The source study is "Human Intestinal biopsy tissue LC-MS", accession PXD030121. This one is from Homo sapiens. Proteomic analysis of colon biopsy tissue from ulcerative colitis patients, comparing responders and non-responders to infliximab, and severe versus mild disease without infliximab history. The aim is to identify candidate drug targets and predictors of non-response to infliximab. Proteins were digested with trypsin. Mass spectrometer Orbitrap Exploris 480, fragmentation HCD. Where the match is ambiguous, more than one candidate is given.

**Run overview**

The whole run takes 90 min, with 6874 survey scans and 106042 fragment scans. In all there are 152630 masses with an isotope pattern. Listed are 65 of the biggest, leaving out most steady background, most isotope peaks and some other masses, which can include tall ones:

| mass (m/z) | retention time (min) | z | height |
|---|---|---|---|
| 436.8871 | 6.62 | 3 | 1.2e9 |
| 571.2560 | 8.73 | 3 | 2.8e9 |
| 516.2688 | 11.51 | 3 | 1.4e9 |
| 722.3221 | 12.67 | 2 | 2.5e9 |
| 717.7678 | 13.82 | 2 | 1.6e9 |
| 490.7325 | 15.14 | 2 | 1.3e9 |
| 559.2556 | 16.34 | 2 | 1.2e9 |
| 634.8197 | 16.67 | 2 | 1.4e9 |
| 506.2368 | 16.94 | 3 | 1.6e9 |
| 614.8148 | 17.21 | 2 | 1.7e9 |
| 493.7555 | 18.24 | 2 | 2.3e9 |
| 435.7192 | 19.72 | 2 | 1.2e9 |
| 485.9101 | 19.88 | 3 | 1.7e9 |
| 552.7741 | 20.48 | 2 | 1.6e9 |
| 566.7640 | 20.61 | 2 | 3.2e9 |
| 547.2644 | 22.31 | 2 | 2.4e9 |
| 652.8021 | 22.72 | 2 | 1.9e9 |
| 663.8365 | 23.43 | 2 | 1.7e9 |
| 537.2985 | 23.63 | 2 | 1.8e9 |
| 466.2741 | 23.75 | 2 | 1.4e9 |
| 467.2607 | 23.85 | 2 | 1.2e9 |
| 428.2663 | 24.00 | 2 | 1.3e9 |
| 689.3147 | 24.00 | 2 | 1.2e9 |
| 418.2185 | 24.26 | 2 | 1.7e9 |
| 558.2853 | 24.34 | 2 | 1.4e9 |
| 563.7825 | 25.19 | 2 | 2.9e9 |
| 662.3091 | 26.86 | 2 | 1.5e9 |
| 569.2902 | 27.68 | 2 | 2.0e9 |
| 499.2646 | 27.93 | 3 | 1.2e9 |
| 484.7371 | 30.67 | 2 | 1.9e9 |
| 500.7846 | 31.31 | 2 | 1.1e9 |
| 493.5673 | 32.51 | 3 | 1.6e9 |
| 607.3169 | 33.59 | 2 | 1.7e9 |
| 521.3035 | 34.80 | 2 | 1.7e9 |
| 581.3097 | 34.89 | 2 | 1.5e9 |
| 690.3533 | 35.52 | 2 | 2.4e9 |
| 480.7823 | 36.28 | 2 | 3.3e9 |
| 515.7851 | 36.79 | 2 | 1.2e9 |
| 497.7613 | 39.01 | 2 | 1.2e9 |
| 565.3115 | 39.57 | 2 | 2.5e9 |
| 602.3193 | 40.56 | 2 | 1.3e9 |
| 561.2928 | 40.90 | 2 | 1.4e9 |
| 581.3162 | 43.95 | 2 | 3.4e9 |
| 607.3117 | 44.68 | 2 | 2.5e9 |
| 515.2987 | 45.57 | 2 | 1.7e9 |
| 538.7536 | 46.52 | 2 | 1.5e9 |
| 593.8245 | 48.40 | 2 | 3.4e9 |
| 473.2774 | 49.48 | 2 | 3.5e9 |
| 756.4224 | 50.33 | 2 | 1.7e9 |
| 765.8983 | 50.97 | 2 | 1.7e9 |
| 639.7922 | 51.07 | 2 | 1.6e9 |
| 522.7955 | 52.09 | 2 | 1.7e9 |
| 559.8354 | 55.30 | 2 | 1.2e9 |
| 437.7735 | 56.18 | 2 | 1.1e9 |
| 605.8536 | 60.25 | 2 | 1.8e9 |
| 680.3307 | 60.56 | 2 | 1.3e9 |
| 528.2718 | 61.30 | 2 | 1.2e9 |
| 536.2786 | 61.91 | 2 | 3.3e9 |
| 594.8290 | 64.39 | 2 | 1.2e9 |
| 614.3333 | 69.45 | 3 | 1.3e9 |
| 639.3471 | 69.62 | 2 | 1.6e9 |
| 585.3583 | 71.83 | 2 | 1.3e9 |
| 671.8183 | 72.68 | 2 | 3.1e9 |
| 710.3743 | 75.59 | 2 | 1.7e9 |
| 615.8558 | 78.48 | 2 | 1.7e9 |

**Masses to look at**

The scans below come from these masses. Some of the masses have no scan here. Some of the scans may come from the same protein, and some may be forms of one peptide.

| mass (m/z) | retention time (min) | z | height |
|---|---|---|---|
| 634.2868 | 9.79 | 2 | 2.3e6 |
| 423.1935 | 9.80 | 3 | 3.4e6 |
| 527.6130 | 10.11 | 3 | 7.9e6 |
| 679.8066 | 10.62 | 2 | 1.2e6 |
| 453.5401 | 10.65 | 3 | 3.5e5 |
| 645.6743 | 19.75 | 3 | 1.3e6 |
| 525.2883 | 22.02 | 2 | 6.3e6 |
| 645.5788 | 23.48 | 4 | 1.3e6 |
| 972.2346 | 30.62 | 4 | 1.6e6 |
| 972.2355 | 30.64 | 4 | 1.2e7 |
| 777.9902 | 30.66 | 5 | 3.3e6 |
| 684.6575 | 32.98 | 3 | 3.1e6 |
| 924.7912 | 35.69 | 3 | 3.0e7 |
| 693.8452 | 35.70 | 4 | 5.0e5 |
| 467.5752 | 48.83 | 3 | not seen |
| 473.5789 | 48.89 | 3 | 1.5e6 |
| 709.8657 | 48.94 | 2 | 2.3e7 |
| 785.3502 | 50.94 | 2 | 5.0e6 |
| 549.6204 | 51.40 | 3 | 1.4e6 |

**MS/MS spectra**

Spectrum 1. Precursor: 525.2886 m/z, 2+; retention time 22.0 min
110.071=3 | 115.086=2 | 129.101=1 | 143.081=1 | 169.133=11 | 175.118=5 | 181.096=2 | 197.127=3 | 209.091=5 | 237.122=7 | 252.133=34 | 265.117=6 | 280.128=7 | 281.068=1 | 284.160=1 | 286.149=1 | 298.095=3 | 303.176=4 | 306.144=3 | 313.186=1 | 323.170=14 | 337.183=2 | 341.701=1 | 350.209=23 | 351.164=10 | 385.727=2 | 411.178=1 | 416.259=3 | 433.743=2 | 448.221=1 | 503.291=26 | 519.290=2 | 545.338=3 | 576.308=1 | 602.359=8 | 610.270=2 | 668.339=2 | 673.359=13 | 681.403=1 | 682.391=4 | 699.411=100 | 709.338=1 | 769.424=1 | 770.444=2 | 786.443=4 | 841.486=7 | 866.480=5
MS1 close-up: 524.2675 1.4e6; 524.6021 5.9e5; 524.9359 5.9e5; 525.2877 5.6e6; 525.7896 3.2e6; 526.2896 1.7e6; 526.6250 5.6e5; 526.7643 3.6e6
Peptide: [Glu->pyro-Glu]-EPAAPVSIQR (75%)
Source protein: LIM and SH3 domain protein 1 (LASP1, Q14847), if the peptide is right
Peak annotations:
AA-CO internal: 115.086
AA internal: 143.081
PV-CO internal: 169.133
y1: 175.118
a2: 181.096
PV internal: 197.127
b2: 209.091
a3: 252.133
b3: 280.128
PVS internal: 284.160
y2-NH3: 286.149
y2: 303.176
a4: 323.170
PAAP internal: 337.183
y6++: 350.209
b4: 351.164
y7++: 385.727
y3: 416.259
b5: 448.221
y4: 503.291
y5: 602.359
y6-H2O: 681.403
y6-NH3: 682.391
y6: 699.411
y7: 770.444
y8: 841.486

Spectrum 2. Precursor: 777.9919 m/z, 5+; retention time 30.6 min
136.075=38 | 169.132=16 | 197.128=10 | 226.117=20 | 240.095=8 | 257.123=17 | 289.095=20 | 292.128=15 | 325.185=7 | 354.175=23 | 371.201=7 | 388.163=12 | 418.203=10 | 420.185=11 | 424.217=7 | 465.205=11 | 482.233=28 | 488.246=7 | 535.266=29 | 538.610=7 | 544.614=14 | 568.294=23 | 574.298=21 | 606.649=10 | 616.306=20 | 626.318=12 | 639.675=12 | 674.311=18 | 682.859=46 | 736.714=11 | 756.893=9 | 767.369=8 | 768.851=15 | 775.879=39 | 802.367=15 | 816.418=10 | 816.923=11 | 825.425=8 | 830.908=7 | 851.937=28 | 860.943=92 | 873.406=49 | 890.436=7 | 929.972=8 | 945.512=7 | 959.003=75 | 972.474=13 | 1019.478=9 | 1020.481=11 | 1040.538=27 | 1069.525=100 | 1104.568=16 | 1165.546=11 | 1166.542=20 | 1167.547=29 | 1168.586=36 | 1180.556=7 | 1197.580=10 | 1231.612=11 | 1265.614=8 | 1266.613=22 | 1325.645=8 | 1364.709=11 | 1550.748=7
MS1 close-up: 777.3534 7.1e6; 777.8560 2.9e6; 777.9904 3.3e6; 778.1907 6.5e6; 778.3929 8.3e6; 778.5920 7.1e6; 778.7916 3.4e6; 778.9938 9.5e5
Peptide: RPLEQQQPHHIPTSAPVYQQPQQQPVAQSYGGYK (99%)
Source protein: LIM and SH3 domain protein 1 (LASP1, Q14847)
Peak annotations:
Y immonium: 136.075
PV-CO internal: 169.132
PV internal: 197.128
QP internal: 226.117
QQ internal: 257.123
YQ internal: 292.128
QPV internal: 325.185
QQP internal: 354.175
YQQ internal: 420.185
y4: 424.217
QQQP internal: 482.233
PVYQ internal: 488.246
y10++: 535.266
b15+++: 574.298
b16+++: 606.649
PVYQQ internal: 616.306
b10++: 626.318
b17+++: 639.675
y6: 674.311
b11++: 682.859
b19+++: 736.714
y14-NH3++: 767.369
y14++: 775.879
y7: 802.367
b14-H2O++: 816.418
b14-H2O++ iso1: 816.923
b14++: 825.425
y15-H2O++: 830.908
b15-H2O++: 851.937
b15++: 860.943
y8: 873.406
b17++: 959.003
y9: 972.474
b18++: 1040.538
y10: 1069.525
b19++: 1104.568
b20++: 1168.586
y11-NH3: 1180.556
y11: 1197.580
y12: 1325.645
b11: 1364.709
y14: 1550.748

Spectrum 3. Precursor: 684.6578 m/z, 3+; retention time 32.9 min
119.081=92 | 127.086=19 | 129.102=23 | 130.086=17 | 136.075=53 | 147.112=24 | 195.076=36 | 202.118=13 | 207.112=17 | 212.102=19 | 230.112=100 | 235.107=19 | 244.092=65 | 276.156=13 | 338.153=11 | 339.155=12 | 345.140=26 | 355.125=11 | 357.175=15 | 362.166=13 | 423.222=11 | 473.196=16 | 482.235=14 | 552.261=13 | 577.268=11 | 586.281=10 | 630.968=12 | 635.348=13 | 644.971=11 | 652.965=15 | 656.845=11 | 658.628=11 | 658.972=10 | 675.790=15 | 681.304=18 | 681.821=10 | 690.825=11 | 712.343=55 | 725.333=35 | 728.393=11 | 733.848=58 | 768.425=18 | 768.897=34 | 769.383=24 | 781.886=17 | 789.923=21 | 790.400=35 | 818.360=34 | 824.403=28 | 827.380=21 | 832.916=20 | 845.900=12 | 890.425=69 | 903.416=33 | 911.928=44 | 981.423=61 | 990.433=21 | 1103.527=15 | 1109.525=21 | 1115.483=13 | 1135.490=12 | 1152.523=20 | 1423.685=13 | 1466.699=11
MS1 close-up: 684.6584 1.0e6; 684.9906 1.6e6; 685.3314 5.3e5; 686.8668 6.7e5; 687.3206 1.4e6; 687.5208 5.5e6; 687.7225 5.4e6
Peptide: TQDQISNIK[Carbamyl]YHEEFEK (85%)
Source protein: LIM and SH3 domain protein 1 (LASP1, Q14847)
Peak annotations:
y1-H2O: 129.102
y1-NH3: 130.086
Y immonium: 136.075
y1: 147.112
a2: 202.118
b2-H2O: 212.102
b2: 230.112
QD internal: 244.092
y2: 276.156
b3: 345.140
DQI internal: 357.175
y3: 423.222
b4: 473.196
y4: 552.261
b5: 586.281
y5: 681.304
y10-NH3++: 681.821
y11-NH3++: 725.333
y11++: 733.848
y12-NH3++: 781.886
y12++: 790.400
y6: 818.360
y13-NH3++: 845.900
y14-NH3++: 903.416
y14++: 911.928
y7: 981.423
y8-NH3: 1135.490
y8: 1152.523
y11: 1466.699

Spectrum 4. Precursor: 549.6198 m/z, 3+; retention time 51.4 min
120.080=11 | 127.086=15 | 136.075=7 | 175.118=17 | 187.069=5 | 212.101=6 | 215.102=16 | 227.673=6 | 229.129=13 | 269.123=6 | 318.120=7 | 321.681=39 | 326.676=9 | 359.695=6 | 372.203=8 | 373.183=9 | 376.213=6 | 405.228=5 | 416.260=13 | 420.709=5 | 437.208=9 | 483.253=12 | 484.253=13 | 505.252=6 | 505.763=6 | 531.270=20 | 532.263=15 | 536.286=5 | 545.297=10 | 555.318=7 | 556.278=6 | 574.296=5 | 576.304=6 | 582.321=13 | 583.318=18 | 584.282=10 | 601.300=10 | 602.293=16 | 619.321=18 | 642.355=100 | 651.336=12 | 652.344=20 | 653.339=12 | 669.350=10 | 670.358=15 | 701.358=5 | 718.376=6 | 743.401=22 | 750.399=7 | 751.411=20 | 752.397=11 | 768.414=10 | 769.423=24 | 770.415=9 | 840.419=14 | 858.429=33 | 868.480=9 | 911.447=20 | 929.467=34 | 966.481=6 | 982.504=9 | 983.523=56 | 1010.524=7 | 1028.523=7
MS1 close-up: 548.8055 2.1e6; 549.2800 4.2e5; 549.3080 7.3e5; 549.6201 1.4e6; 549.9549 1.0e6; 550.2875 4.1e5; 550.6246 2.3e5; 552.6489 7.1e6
Peptide: GK[Carbamyl]GFSVVADTPELQR (75%); alternatively [Carbamyl]-GKGFSVVADTPELQR (15%)
These differ only in where the modification sits.
Source protein: LIM and SH3 domain protein 1 (LASP1, Q14847)
Peak annotations for the leading candidate:
F immonium: 120.080
y1: 175.118
AD internal: 187.069
b2-NH3: 212.101
b2: 229.129
b3-NH3: 269.123
y5++: 321.681
b7++: 359.695
y6++: 372.203
y3: 416.260
y7-H2O++: 420.709
y9-H2O++: 505.763
y4: 545.297
b6-H2O: 601.300
b6-NH3: 602.293
b6: 619.321
y5: 642.355
b7-NH3: 701.358
b7: 718.376
y6: 743.401
y7-H2O: 840.419
y7: 858.429
y8-H2O: 911.447
y8: 929.467
y9-H2O: 1010.524
y9: 1028.523

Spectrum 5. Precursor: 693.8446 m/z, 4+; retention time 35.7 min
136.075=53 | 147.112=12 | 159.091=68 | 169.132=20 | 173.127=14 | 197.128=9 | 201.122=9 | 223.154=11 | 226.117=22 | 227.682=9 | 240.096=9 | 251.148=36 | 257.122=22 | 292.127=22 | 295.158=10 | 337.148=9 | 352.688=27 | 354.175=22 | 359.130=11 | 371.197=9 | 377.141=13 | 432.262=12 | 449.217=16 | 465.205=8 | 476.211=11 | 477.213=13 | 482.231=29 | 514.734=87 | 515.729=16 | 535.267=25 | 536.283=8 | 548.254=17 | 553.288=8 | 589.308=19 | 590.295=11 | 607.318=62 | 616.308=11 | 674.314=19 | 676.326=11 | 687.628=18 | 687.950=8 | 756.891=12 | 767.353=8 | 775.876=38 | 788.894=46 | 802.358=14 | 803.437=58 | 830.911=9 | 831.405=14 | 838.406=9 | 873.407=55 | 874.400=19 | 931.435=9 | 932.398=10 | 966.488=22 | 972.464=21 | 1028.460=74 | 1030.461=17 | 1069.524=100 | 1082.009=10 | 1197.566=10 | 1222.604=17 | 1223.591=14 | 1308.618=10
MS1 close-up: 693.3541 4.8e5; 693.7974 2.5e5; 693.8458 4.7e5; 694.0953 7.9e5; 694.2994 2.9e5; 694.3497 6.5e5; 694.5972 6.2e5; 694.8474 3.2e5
Relative to scan 2, this peptide measures about 1113.57 Da lighter. Shared peaks include that scan's y6, y7, y8, y9, y10, y10++, y11 and y14++.
Peptide: HIPTSAPVYQQPQQQPVAQSYGGYK (99%)
Source protein: LIM and SH3 domain protein 1 (LASP1, Q14847)
Peak annotations:
Y immonium: 136.075
y1: 147.112
PV-CO internal: 169.132
PV internal: 197.128
a2: 223.154
QP internal: 226.117
b2: 251.148
QQ internal: 257.122
YQ internal: 292.127
b6-H2O++: 295.158
b7++: 352.688
QQP internal: 354.175
QQPQ internal: 482.231
y10++: 535.267
b5: 536.283
b6-H2O: 589.308
y11-H2O++: 590.295
b6: 607.318
PVYQQ internal: 616.308
y6: 674.314
y14-NH3++: 767.353
y14++: 775.876
y7: 802.358
b8: 803.437
y15-H2O++: 830.911
y15-NH3++: 831.405
y8: 873.407
b9: 966.488
y9: 972.464
y10: 1069.524
y11: 1197.566
b11: 1222.604
b23-NH3++: 1223.591
y12-NH3: 1308.618

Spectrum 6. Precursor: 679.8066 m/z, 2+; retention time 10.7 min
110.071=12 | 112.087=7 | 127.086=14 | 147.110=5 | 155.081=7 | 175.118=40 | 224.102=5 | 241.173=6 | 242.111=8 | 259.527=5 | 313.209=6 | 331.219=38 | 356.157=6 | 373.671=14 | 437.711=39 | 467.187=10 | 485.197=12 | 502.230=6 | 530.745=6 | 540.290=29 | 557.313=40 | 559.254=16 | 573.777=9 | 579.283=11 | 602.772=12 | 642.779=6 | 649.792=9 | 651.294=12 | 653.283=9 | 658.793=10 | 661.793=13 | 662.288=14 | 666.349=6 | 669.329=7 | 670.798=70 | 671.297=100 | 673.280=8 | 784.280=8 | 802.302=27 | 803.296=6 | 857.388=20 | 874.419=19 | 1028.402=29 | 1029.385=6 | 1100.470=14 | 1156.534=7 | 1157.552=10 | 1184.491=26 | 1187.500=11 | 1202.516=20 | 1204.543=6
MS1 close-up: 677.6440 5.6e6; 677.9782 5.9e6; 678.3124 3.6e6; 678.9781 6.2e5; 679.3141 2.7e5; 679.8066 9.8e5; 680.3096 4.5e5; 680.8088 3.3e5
Peptide: GPSGGEGMEPERR (99%)
Source protein: LIM and SH3 domain protein 1 (LASP1, Q14847)
Peak annotations:
R-NH3 immonium: 112.087
a2: 127.086
b2: 155.081
y1: 175.118
b3-H2O: 224.102
b3: 242.111
y2-H2O: 313.209
y2: 331.219
b5: 356.157
y7++: 437.711
b6-H2O: 467.187
b6: 485.197
y8++: 502.230
y9++: 530.745
y4-NH3: 540.290
y4: 557.313
y10++: 559.254
y11++: 602.772
y12-NH3++: 642.779
y12++: 651.294
y5-NH3: 669.329
p-H2O++: 670.798
p-NH3++: 671.297
b9-H2O: 784.280
b9: 802.302
y7-NH3: 857.388
y7: 874.419
b11: 1028.402
y10-NH3: 1100.470
b12: 1184.491
y11-NH3: 1187.500
y11: 1204.543

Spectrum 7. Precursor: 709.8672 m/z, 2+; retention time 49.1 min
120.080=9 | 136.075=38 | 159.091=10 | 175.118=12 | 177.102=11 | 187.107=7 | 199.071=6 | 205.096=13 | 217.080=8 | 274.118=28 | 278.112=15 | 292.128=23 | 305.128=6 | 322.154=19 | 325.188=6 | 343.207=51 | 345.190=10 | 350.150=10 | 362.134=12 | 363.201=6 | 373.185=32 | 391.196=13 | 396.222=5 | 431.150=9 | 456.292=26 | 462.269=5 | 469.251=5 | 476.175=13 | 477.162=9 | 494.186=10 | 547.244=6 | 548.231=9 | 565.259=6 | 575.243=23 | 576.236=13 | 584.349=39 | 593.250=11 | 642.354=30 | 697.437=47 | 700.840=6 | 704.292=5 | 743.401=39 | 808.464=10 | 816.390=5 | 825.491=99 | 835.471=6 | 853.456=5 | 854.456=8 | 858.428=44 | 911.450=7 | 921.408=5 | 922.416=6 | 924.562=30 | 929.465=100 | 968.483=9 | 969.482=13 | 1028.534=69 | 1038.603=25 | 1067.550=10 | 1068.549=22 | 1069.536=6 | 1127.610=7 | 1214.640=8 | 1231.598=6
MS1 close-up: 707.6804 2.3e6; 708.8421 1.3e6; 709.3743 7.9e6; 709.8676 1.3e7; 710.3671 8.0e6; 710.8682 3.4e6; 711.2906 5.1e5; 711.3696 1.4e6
Peptide: GFSVVADTPELQR (99%)
Source protein: LIM and SH3 domain protein 1 (LASP1, Q14847)
Peak annotations:
F immonium: 120.080
y1: 175.118
a2: 177.102
b2: 205.096
b3-H2O: 274.118
b3: 292.128
y6-H2O++: 363.201
b4-H2O: 373.185
b4: 391.196
y5: 642.354
y6: 743.401
y7: 858.428
y8-H2O: 911.450
y8: 929.465
y9: 1028.534
y10: 1127.610
y11: 1214.640
Likely interfering peptide: ESYNVQLQLPAR [z=2] - b2 217.080, y3 343.207, y4 456.292, b4 494.186, y5 584.349, y6 697.437, y7 825.491, y8 924.562, y9 1038.603

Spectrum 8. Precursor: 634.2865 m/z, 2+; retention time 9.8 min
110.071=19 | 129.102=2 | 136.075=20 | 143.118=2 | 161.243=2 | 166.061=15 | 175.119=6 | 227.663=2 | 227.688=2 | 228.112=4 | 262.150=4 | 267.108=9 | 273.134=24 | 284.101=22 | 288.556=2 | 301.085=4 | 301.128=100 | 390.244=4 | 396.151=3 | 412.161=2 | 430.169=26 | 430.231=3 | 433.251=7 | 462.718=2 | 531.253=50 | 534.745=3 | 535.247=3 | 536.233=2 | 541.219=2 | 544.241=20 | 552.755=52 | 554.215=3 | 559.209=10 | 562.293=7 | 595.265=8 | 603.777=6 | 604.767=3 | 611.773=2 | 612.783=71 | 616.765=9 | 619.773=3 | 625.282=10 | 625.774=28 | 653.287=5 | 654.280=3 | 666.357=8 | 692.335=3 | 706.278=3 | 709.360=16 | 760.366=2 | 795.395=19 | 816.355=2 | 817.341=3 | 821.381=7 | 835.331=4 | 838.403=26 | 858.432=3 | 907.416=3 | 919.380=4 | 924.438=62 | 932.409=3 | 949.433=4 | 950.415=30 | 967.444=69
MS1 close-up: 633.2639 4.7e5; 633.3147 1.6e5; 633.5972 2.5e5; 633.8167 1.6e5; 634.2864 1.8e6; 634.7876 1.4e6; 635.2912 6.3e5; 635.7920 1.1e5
Peptide: YHEEFEK[Carbamyl]SR (90%)
Source protein: LIM and SH3 domain protein 1 (LASP1, Q14847)
Peak annotations:
H immonium: 110.071
Y immonium: 136.075
y1: 175.119
y2: 262.150
HE internal: 267.108
a2: 273.134
b2: 301.128
HEE internal: 396.151
b3-H2O: 412.161
b3: 430.169
y3: 433.251
FEK[Carbamyl]S internal: 535.247
y8-NH3++: 544.241
y8++: 552.755
b4: 559.209
y4: 562.293
p-H2O++: 625.282
p-NH3++: 625.774
y5-NH3: 692.335
b5: 706.278
y5: 709.360
y6-NH3: 821.381
y6: 838.403
y7-H2O: 949.433
y7-NH3: 950.415
y7: 967.444

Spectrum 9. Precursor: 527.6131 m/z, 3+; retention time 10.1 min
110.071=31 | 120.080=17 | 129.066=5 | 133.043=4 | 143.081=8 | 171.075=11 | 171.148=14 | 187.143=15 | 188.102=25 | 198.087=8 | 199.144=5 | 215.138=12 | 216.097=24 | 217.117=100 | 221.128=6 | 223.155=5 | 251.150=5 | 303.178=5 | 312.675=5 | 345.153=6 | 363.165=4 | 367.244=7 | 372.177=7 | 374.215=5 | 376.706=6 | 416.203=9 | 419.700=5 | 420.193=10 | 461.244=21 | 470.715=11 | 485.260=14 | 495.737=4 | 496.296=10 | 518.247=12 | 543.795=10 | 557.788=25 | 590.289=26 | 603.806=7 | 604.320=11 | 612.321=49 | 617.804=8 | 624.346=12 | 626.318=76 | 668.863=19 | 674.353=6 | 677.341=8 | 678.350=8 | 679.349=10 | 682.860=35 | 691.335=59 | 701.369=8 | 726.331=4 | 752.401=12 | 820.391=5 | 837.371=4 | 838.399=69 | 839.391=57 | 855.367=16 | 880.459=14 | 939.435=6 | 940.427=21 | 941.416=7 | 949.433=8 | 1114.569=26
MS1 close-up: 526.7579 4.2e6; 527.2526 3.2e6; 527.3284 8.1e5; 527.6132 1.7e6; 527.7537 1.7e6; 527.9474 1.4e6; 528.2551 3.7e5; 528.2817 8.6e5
Peptide: RPLEQQQPHHIPT (99%)
Source protein: LIM and SH3 domain protein 1 (LASP1, Q14847)
Peak annotations:
H immonium: 110.071
y2: 217.117
b5++: 312.675
b3: 367.244
PHH internal: 372.177
b6++: 376.706
PHHI internal: 485.260
b9++: 557.788
y5: 604.320
b10-NH3++: 617.804
b5: 624.346
b10++: 626.318
b11-NH3++: 674.353
b11++: 682.860
y6: 701.369
b6: 752.401
b7: 880.459
b9: 1114.569

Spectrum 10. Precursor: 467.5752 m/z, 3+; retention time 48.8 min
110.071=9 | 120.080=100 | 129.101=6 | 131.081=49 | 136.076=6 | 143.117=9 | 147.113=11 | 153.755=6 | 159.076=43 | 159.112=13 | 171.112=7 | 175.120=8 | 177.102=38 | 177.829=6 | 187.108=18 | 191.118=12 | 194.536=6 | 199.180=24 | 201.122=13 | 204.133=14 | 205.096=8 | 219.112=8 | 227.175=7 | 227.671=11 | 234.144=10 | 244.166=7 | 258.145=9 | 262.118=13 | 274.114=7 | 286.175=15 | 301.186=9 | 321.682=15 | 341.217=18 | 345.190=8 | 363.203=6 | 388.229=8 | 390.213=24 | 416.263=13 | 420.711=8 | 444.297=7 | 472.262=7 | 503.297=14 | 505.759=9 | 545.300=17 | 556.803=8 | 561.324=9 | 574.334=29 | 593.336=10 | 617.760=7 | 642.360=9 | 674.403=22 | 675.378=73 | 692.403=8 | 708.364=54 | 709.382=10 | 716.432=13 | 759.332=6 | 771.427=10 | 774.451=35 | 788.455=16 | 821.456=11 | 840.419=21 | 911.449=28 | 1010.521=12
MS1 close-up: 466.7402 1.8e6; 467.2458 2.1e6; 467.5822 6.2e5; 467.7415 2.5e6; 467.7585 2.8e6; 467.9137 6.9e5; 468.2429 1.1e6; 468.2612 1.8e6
Relative to scan 7, the neutral mass is about 18.02 Da lighter. The peaks in common include scan 7's b2, y1 and y5. Shifted by that mass: that scan's y7 to 840.419, y8 to 911.449, y9 to 1010.521.
Peptide: GFSVVADT[Dehydrated]PELQR (65%); alternatively GFSVVAD[Dehydrated]TPELQR (25%)
These differ only in where the modification sits.
Source protein: LIM and SH3 domain protein 1 (LASP1, Q14847)
Peak annotations for the leading candidate:
F immonium: 120.080
y1: 175.120
a2: 177.102
b2: 205.096
b3-H2O: 274.114
SVV internal: 286.175
y5++: 321.682
y6++: 363.203
y3: 416.263
y7++: 420.711
b5-H2O: 472.262
y9++: 505.759
y4: 545.300
y5: 642.360
y6-NH3: 708.364
y7: 840.419
y8: 911.449
y9: 1010.521

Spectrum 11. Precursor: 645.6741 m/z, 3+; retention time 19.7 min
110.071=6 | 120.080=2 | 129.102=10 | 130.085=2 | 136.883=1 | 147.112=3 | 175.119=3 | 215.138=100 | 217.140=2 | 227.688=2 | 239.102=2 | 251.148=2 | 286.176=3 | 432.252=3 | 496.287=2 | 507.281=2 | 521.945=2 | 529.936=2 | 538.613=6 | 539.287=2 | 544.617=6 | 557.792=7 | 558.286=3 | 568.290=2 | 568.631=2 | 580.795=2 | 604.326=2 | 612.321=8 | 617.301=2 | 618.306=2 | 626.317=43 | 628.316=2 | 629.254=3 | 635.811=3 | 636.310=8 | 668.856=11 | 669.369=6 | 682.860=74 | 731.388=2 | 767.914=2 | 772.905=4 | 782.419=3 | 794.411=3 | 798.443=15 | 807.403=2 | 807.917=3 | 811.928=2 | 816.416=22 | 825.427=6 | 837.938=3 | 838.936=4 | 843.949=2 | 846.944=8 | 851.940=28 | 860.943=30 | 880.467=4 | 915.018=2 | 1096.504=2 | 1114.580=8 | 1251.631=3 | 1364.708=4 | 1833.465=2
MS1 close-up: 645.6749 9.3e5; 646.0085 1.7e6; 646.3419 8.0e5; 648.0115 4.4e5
Relative to scan 9, the neutral mass is about 354.18 Da heavier. Recurring here: that scan's b7, b9, b9++, b10++ and b11++.
Peptide: RPLEQQQPHHIPTSAPV (99%)
Source protein: LIM and SH3 domain protein 1 (LASP1, Q14847)
Peak annotations:
H immonium: 110.071
b3-H2O++: 175.119
y2: 215.138
HI internal: 251.148
y3: 286.176
b4: 496.287
b9++: 557.792
b10++: 626.317
b11++: 682.860
b12++: 731.388
b13-H2O++: 772.905
b14-H2O++: 816.416
b14++: 825.427
b15-H2O++: 851.940
b15++: 860.943
b7: 880.467
b9: 1114.580
b10: 1251.631
b11: 1364.708

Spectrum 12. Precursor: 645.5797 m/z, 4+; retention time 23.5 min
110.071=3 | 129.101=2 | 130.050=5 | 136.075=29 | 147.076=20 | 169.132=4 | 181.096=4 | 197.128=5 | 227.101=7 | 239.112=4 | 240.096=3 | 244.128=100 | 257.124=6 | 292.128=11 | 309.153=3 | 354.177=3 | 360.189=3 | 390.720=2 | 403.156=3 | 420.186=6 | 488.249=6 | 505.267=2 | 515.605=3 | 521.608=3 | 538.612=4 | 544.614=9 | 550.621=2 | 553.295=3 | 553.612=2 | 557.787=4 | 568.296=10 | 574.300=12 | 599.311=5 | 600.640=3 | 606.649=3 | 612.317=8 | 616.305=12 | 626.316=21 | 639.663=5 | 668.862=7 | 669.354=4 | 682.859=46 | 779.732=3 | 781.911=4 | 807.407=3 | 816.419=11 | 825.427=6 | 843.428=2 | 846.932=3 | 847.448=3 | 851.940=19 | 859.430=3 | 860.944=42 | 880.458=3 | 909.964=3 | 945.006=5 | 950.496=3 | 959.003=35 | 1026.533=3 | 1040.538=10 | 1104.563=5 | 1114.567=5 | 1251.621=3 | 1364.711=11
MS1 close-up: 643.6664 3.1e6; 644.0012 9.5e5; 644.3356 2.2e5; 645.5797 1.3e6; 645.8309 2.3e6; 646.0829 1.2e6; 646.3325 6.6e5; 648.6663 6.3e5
Relative to scan 11, the neutral mass is about 644.29 Da heavier. Recurring here: that scan's b9, b9++, b10, b10++, b11, b11++, b14++ and b15++. Moved by the same mass: that scan's y2 to 859.430 (y7 here).
Peptide: RPLEQQQPHHIPTSAPVYQQPQ (99%)
Source protein: LIM and SH3 domain protein 1 (LASP1, Q14847)
Peak annotations:
H immonium: 110.071
y1-NH3: 130.050
Y immonium: 136.075
y1: 147.076
PV-CO internal: 169.132
PV internal: 197.128
y2-NH3: 227.101
y2: 244.128
QQ internal: 257.124
YQ internal: 292.128
y3-H2O: 354.177
PVY internal: 360.189
YQQ internal: 420.186
PVYQ internal: 488.249
b13+++: 521.608
b14+++: 550.621
PTSAPV internal: 553.295
b9++: 557.787
b15+++: 574.300
b16+++: 606.649
PVYQQ internal: 616.305
b10++: 626.316
b17+++: 639.663
b11++: 682.859
b13++: 781.911
b14-H2O++: 816.419
b14++: 825.427
b15-H2O++: 851.940
y7: 859.430
b15++: 860.944
b7: 880.458
b17-NH3++: 950.496
b17++: 959.003
b18++: 1040.538
b19++: 1104.563
b9: 1114.567
b10: 1251.621
b11: 1364.711

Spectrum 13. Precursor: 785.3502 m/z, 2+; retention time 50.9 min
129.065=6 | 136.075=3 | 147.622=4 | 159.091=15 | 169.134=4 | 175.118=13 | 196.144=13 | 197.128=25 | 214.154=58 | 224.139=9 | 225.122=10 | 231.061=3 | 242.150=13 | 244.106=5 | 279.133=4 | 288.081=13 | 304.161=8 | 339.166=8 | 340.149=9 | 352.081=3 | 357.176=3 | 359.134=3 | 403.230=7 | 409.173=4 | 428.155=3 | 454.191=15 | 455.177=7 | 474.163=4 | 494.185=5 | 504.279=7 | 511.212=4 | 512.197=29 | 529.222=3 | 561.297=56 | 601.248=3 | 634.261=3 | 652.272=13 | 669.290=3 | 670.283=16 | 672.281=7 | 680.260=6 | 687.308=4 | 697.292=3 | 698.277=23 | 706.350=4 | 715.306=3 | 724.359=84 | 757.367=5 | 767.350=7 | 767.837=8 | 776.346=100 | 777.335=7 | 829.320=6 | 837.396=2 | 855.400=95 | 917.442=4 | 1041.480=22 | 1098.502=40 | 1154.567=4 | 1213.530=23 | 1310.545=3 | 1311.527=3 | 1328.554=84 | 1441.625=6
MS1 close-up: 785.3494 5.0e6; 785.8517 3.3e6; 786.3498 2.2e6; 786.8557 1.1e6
Peptide: QIDDGWMYGTVER (99%)
Source protein: LIM and SH3 domain protein 1 (LASP1, Q14847)
Peak annotations:
Y immonium: 136.075
W immonium: 159.091
y1: 175.118
a2: 214.154
b2-H2O: 224.139
b2-NH3: 225.122
DD internal: 231.061
b2: 242.150
GW internal: 244.106
DDG internal: 288.081
y2: 304.161
b3-H2O: 339.166
b3-NH3: 340.149
b3: 357.176
DGW internal: 359.134
y3: 403.230
b4-H2O: 454.191
b4-NH3: 455.177
DDGW internal: 474.163
y4: 504.279
b5-H2O: 511.212
b5-NH3: 512.197
b5: 529.222
y5: 561.297
a6: 687.308
b6-H2O: 697.292
b6-NH3: 698.277
y6-H2O: 706.350
b6: 715.306
y6: 724.359
p-H2O++: 776.346
b7-NH3: 829.320
y7-H2O: 837.396
y7: 855.400
y8: 1041.480
y9: 1098.502
y10: 1213.530
y11-H2O: 1310.545
y11-NH3: 1311.527
y11: 1328.554

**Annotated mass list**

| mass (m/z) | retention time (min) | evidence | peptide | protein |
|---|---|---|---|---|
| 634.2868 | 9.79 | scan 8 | YHEEFEK[Carbamyl]SR | LASP1 |
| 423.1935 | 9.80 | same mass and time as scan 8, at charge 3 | YHEEFEK[Carbamyl]SR | LASP1 |
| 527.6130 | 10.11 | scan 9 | RPLEQQQPHHIPT | LASP1 |
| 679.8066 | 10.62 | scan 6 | GPSGGEGMEPERR | LASP1 |
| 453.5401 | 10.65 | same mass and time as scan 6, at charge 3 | GPSGGEGMEPERR | LASP1 |
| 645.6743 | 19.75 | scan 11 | RPLEQQQPHHIPTSAPV | LASP1 |
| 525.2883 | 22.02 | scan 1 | [Glu->pyro-Glu]-EPAAPVSIQR (uncertain) | LASP1, if the peptide is right |
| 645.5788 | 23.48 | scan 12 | RPLEQQQPHHIPTSAPVYQQPQ | LASP1 |
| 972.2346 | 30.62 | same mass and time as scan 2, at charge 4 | RPLEQQQPHHIPTSAPVYQQPQQQPVAQSYGGYK | LASP1 |
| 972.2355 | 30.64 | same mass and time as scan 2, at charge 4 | RPLEQQQPHHIPTSAPVYQQPQQQPVAQSYGGYK | LASP1 |
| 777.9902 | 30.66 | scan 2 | RPLEQQQPHHIPTSAPVYQQPQQQPVAQSYGGYK | LASP1 |
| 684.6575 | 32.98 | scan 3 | TQDQISNIK[Carbamyl]YHEEFEK | LASP1 |
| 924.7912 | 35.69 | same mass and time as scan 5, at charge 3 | HIPTSAPVYQQPQQQPVAQSYGGYK | LASP1 |
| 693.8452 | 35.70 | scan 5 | HIPTSAPVYQQPQQQPVAQSYGGYK | LASP1 |
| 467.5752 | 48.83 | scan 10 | GFSVVADT[Dehydrated]PELQR (site uncertain) | LASP1 |
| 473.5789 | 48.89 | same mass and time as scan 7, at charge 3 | GFSVVADTPELQR | LASP1 |
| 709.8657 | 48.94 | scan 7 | GFSVVADTPELQR | LASP1 |
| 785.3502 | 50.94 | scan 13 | QIDDGWMYGTVER | LASP1 |
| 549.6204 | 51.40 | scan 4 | GK[Carbamyl]GFSVVADTPELQR (site uncertain) | LASP1 |

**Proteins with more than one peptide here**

- Scans 2, 3, 4, 5, 6, 7, 8, 9, 10, 11, 12 and 13: 11 peptides of LIM and SH3 domain protein 1 (LASP1, Q14847). These scans cover residues 95-109, 113-130, 132-144, 154-187 and 234-246 of its 261 residues. Scan 1 may belong here too.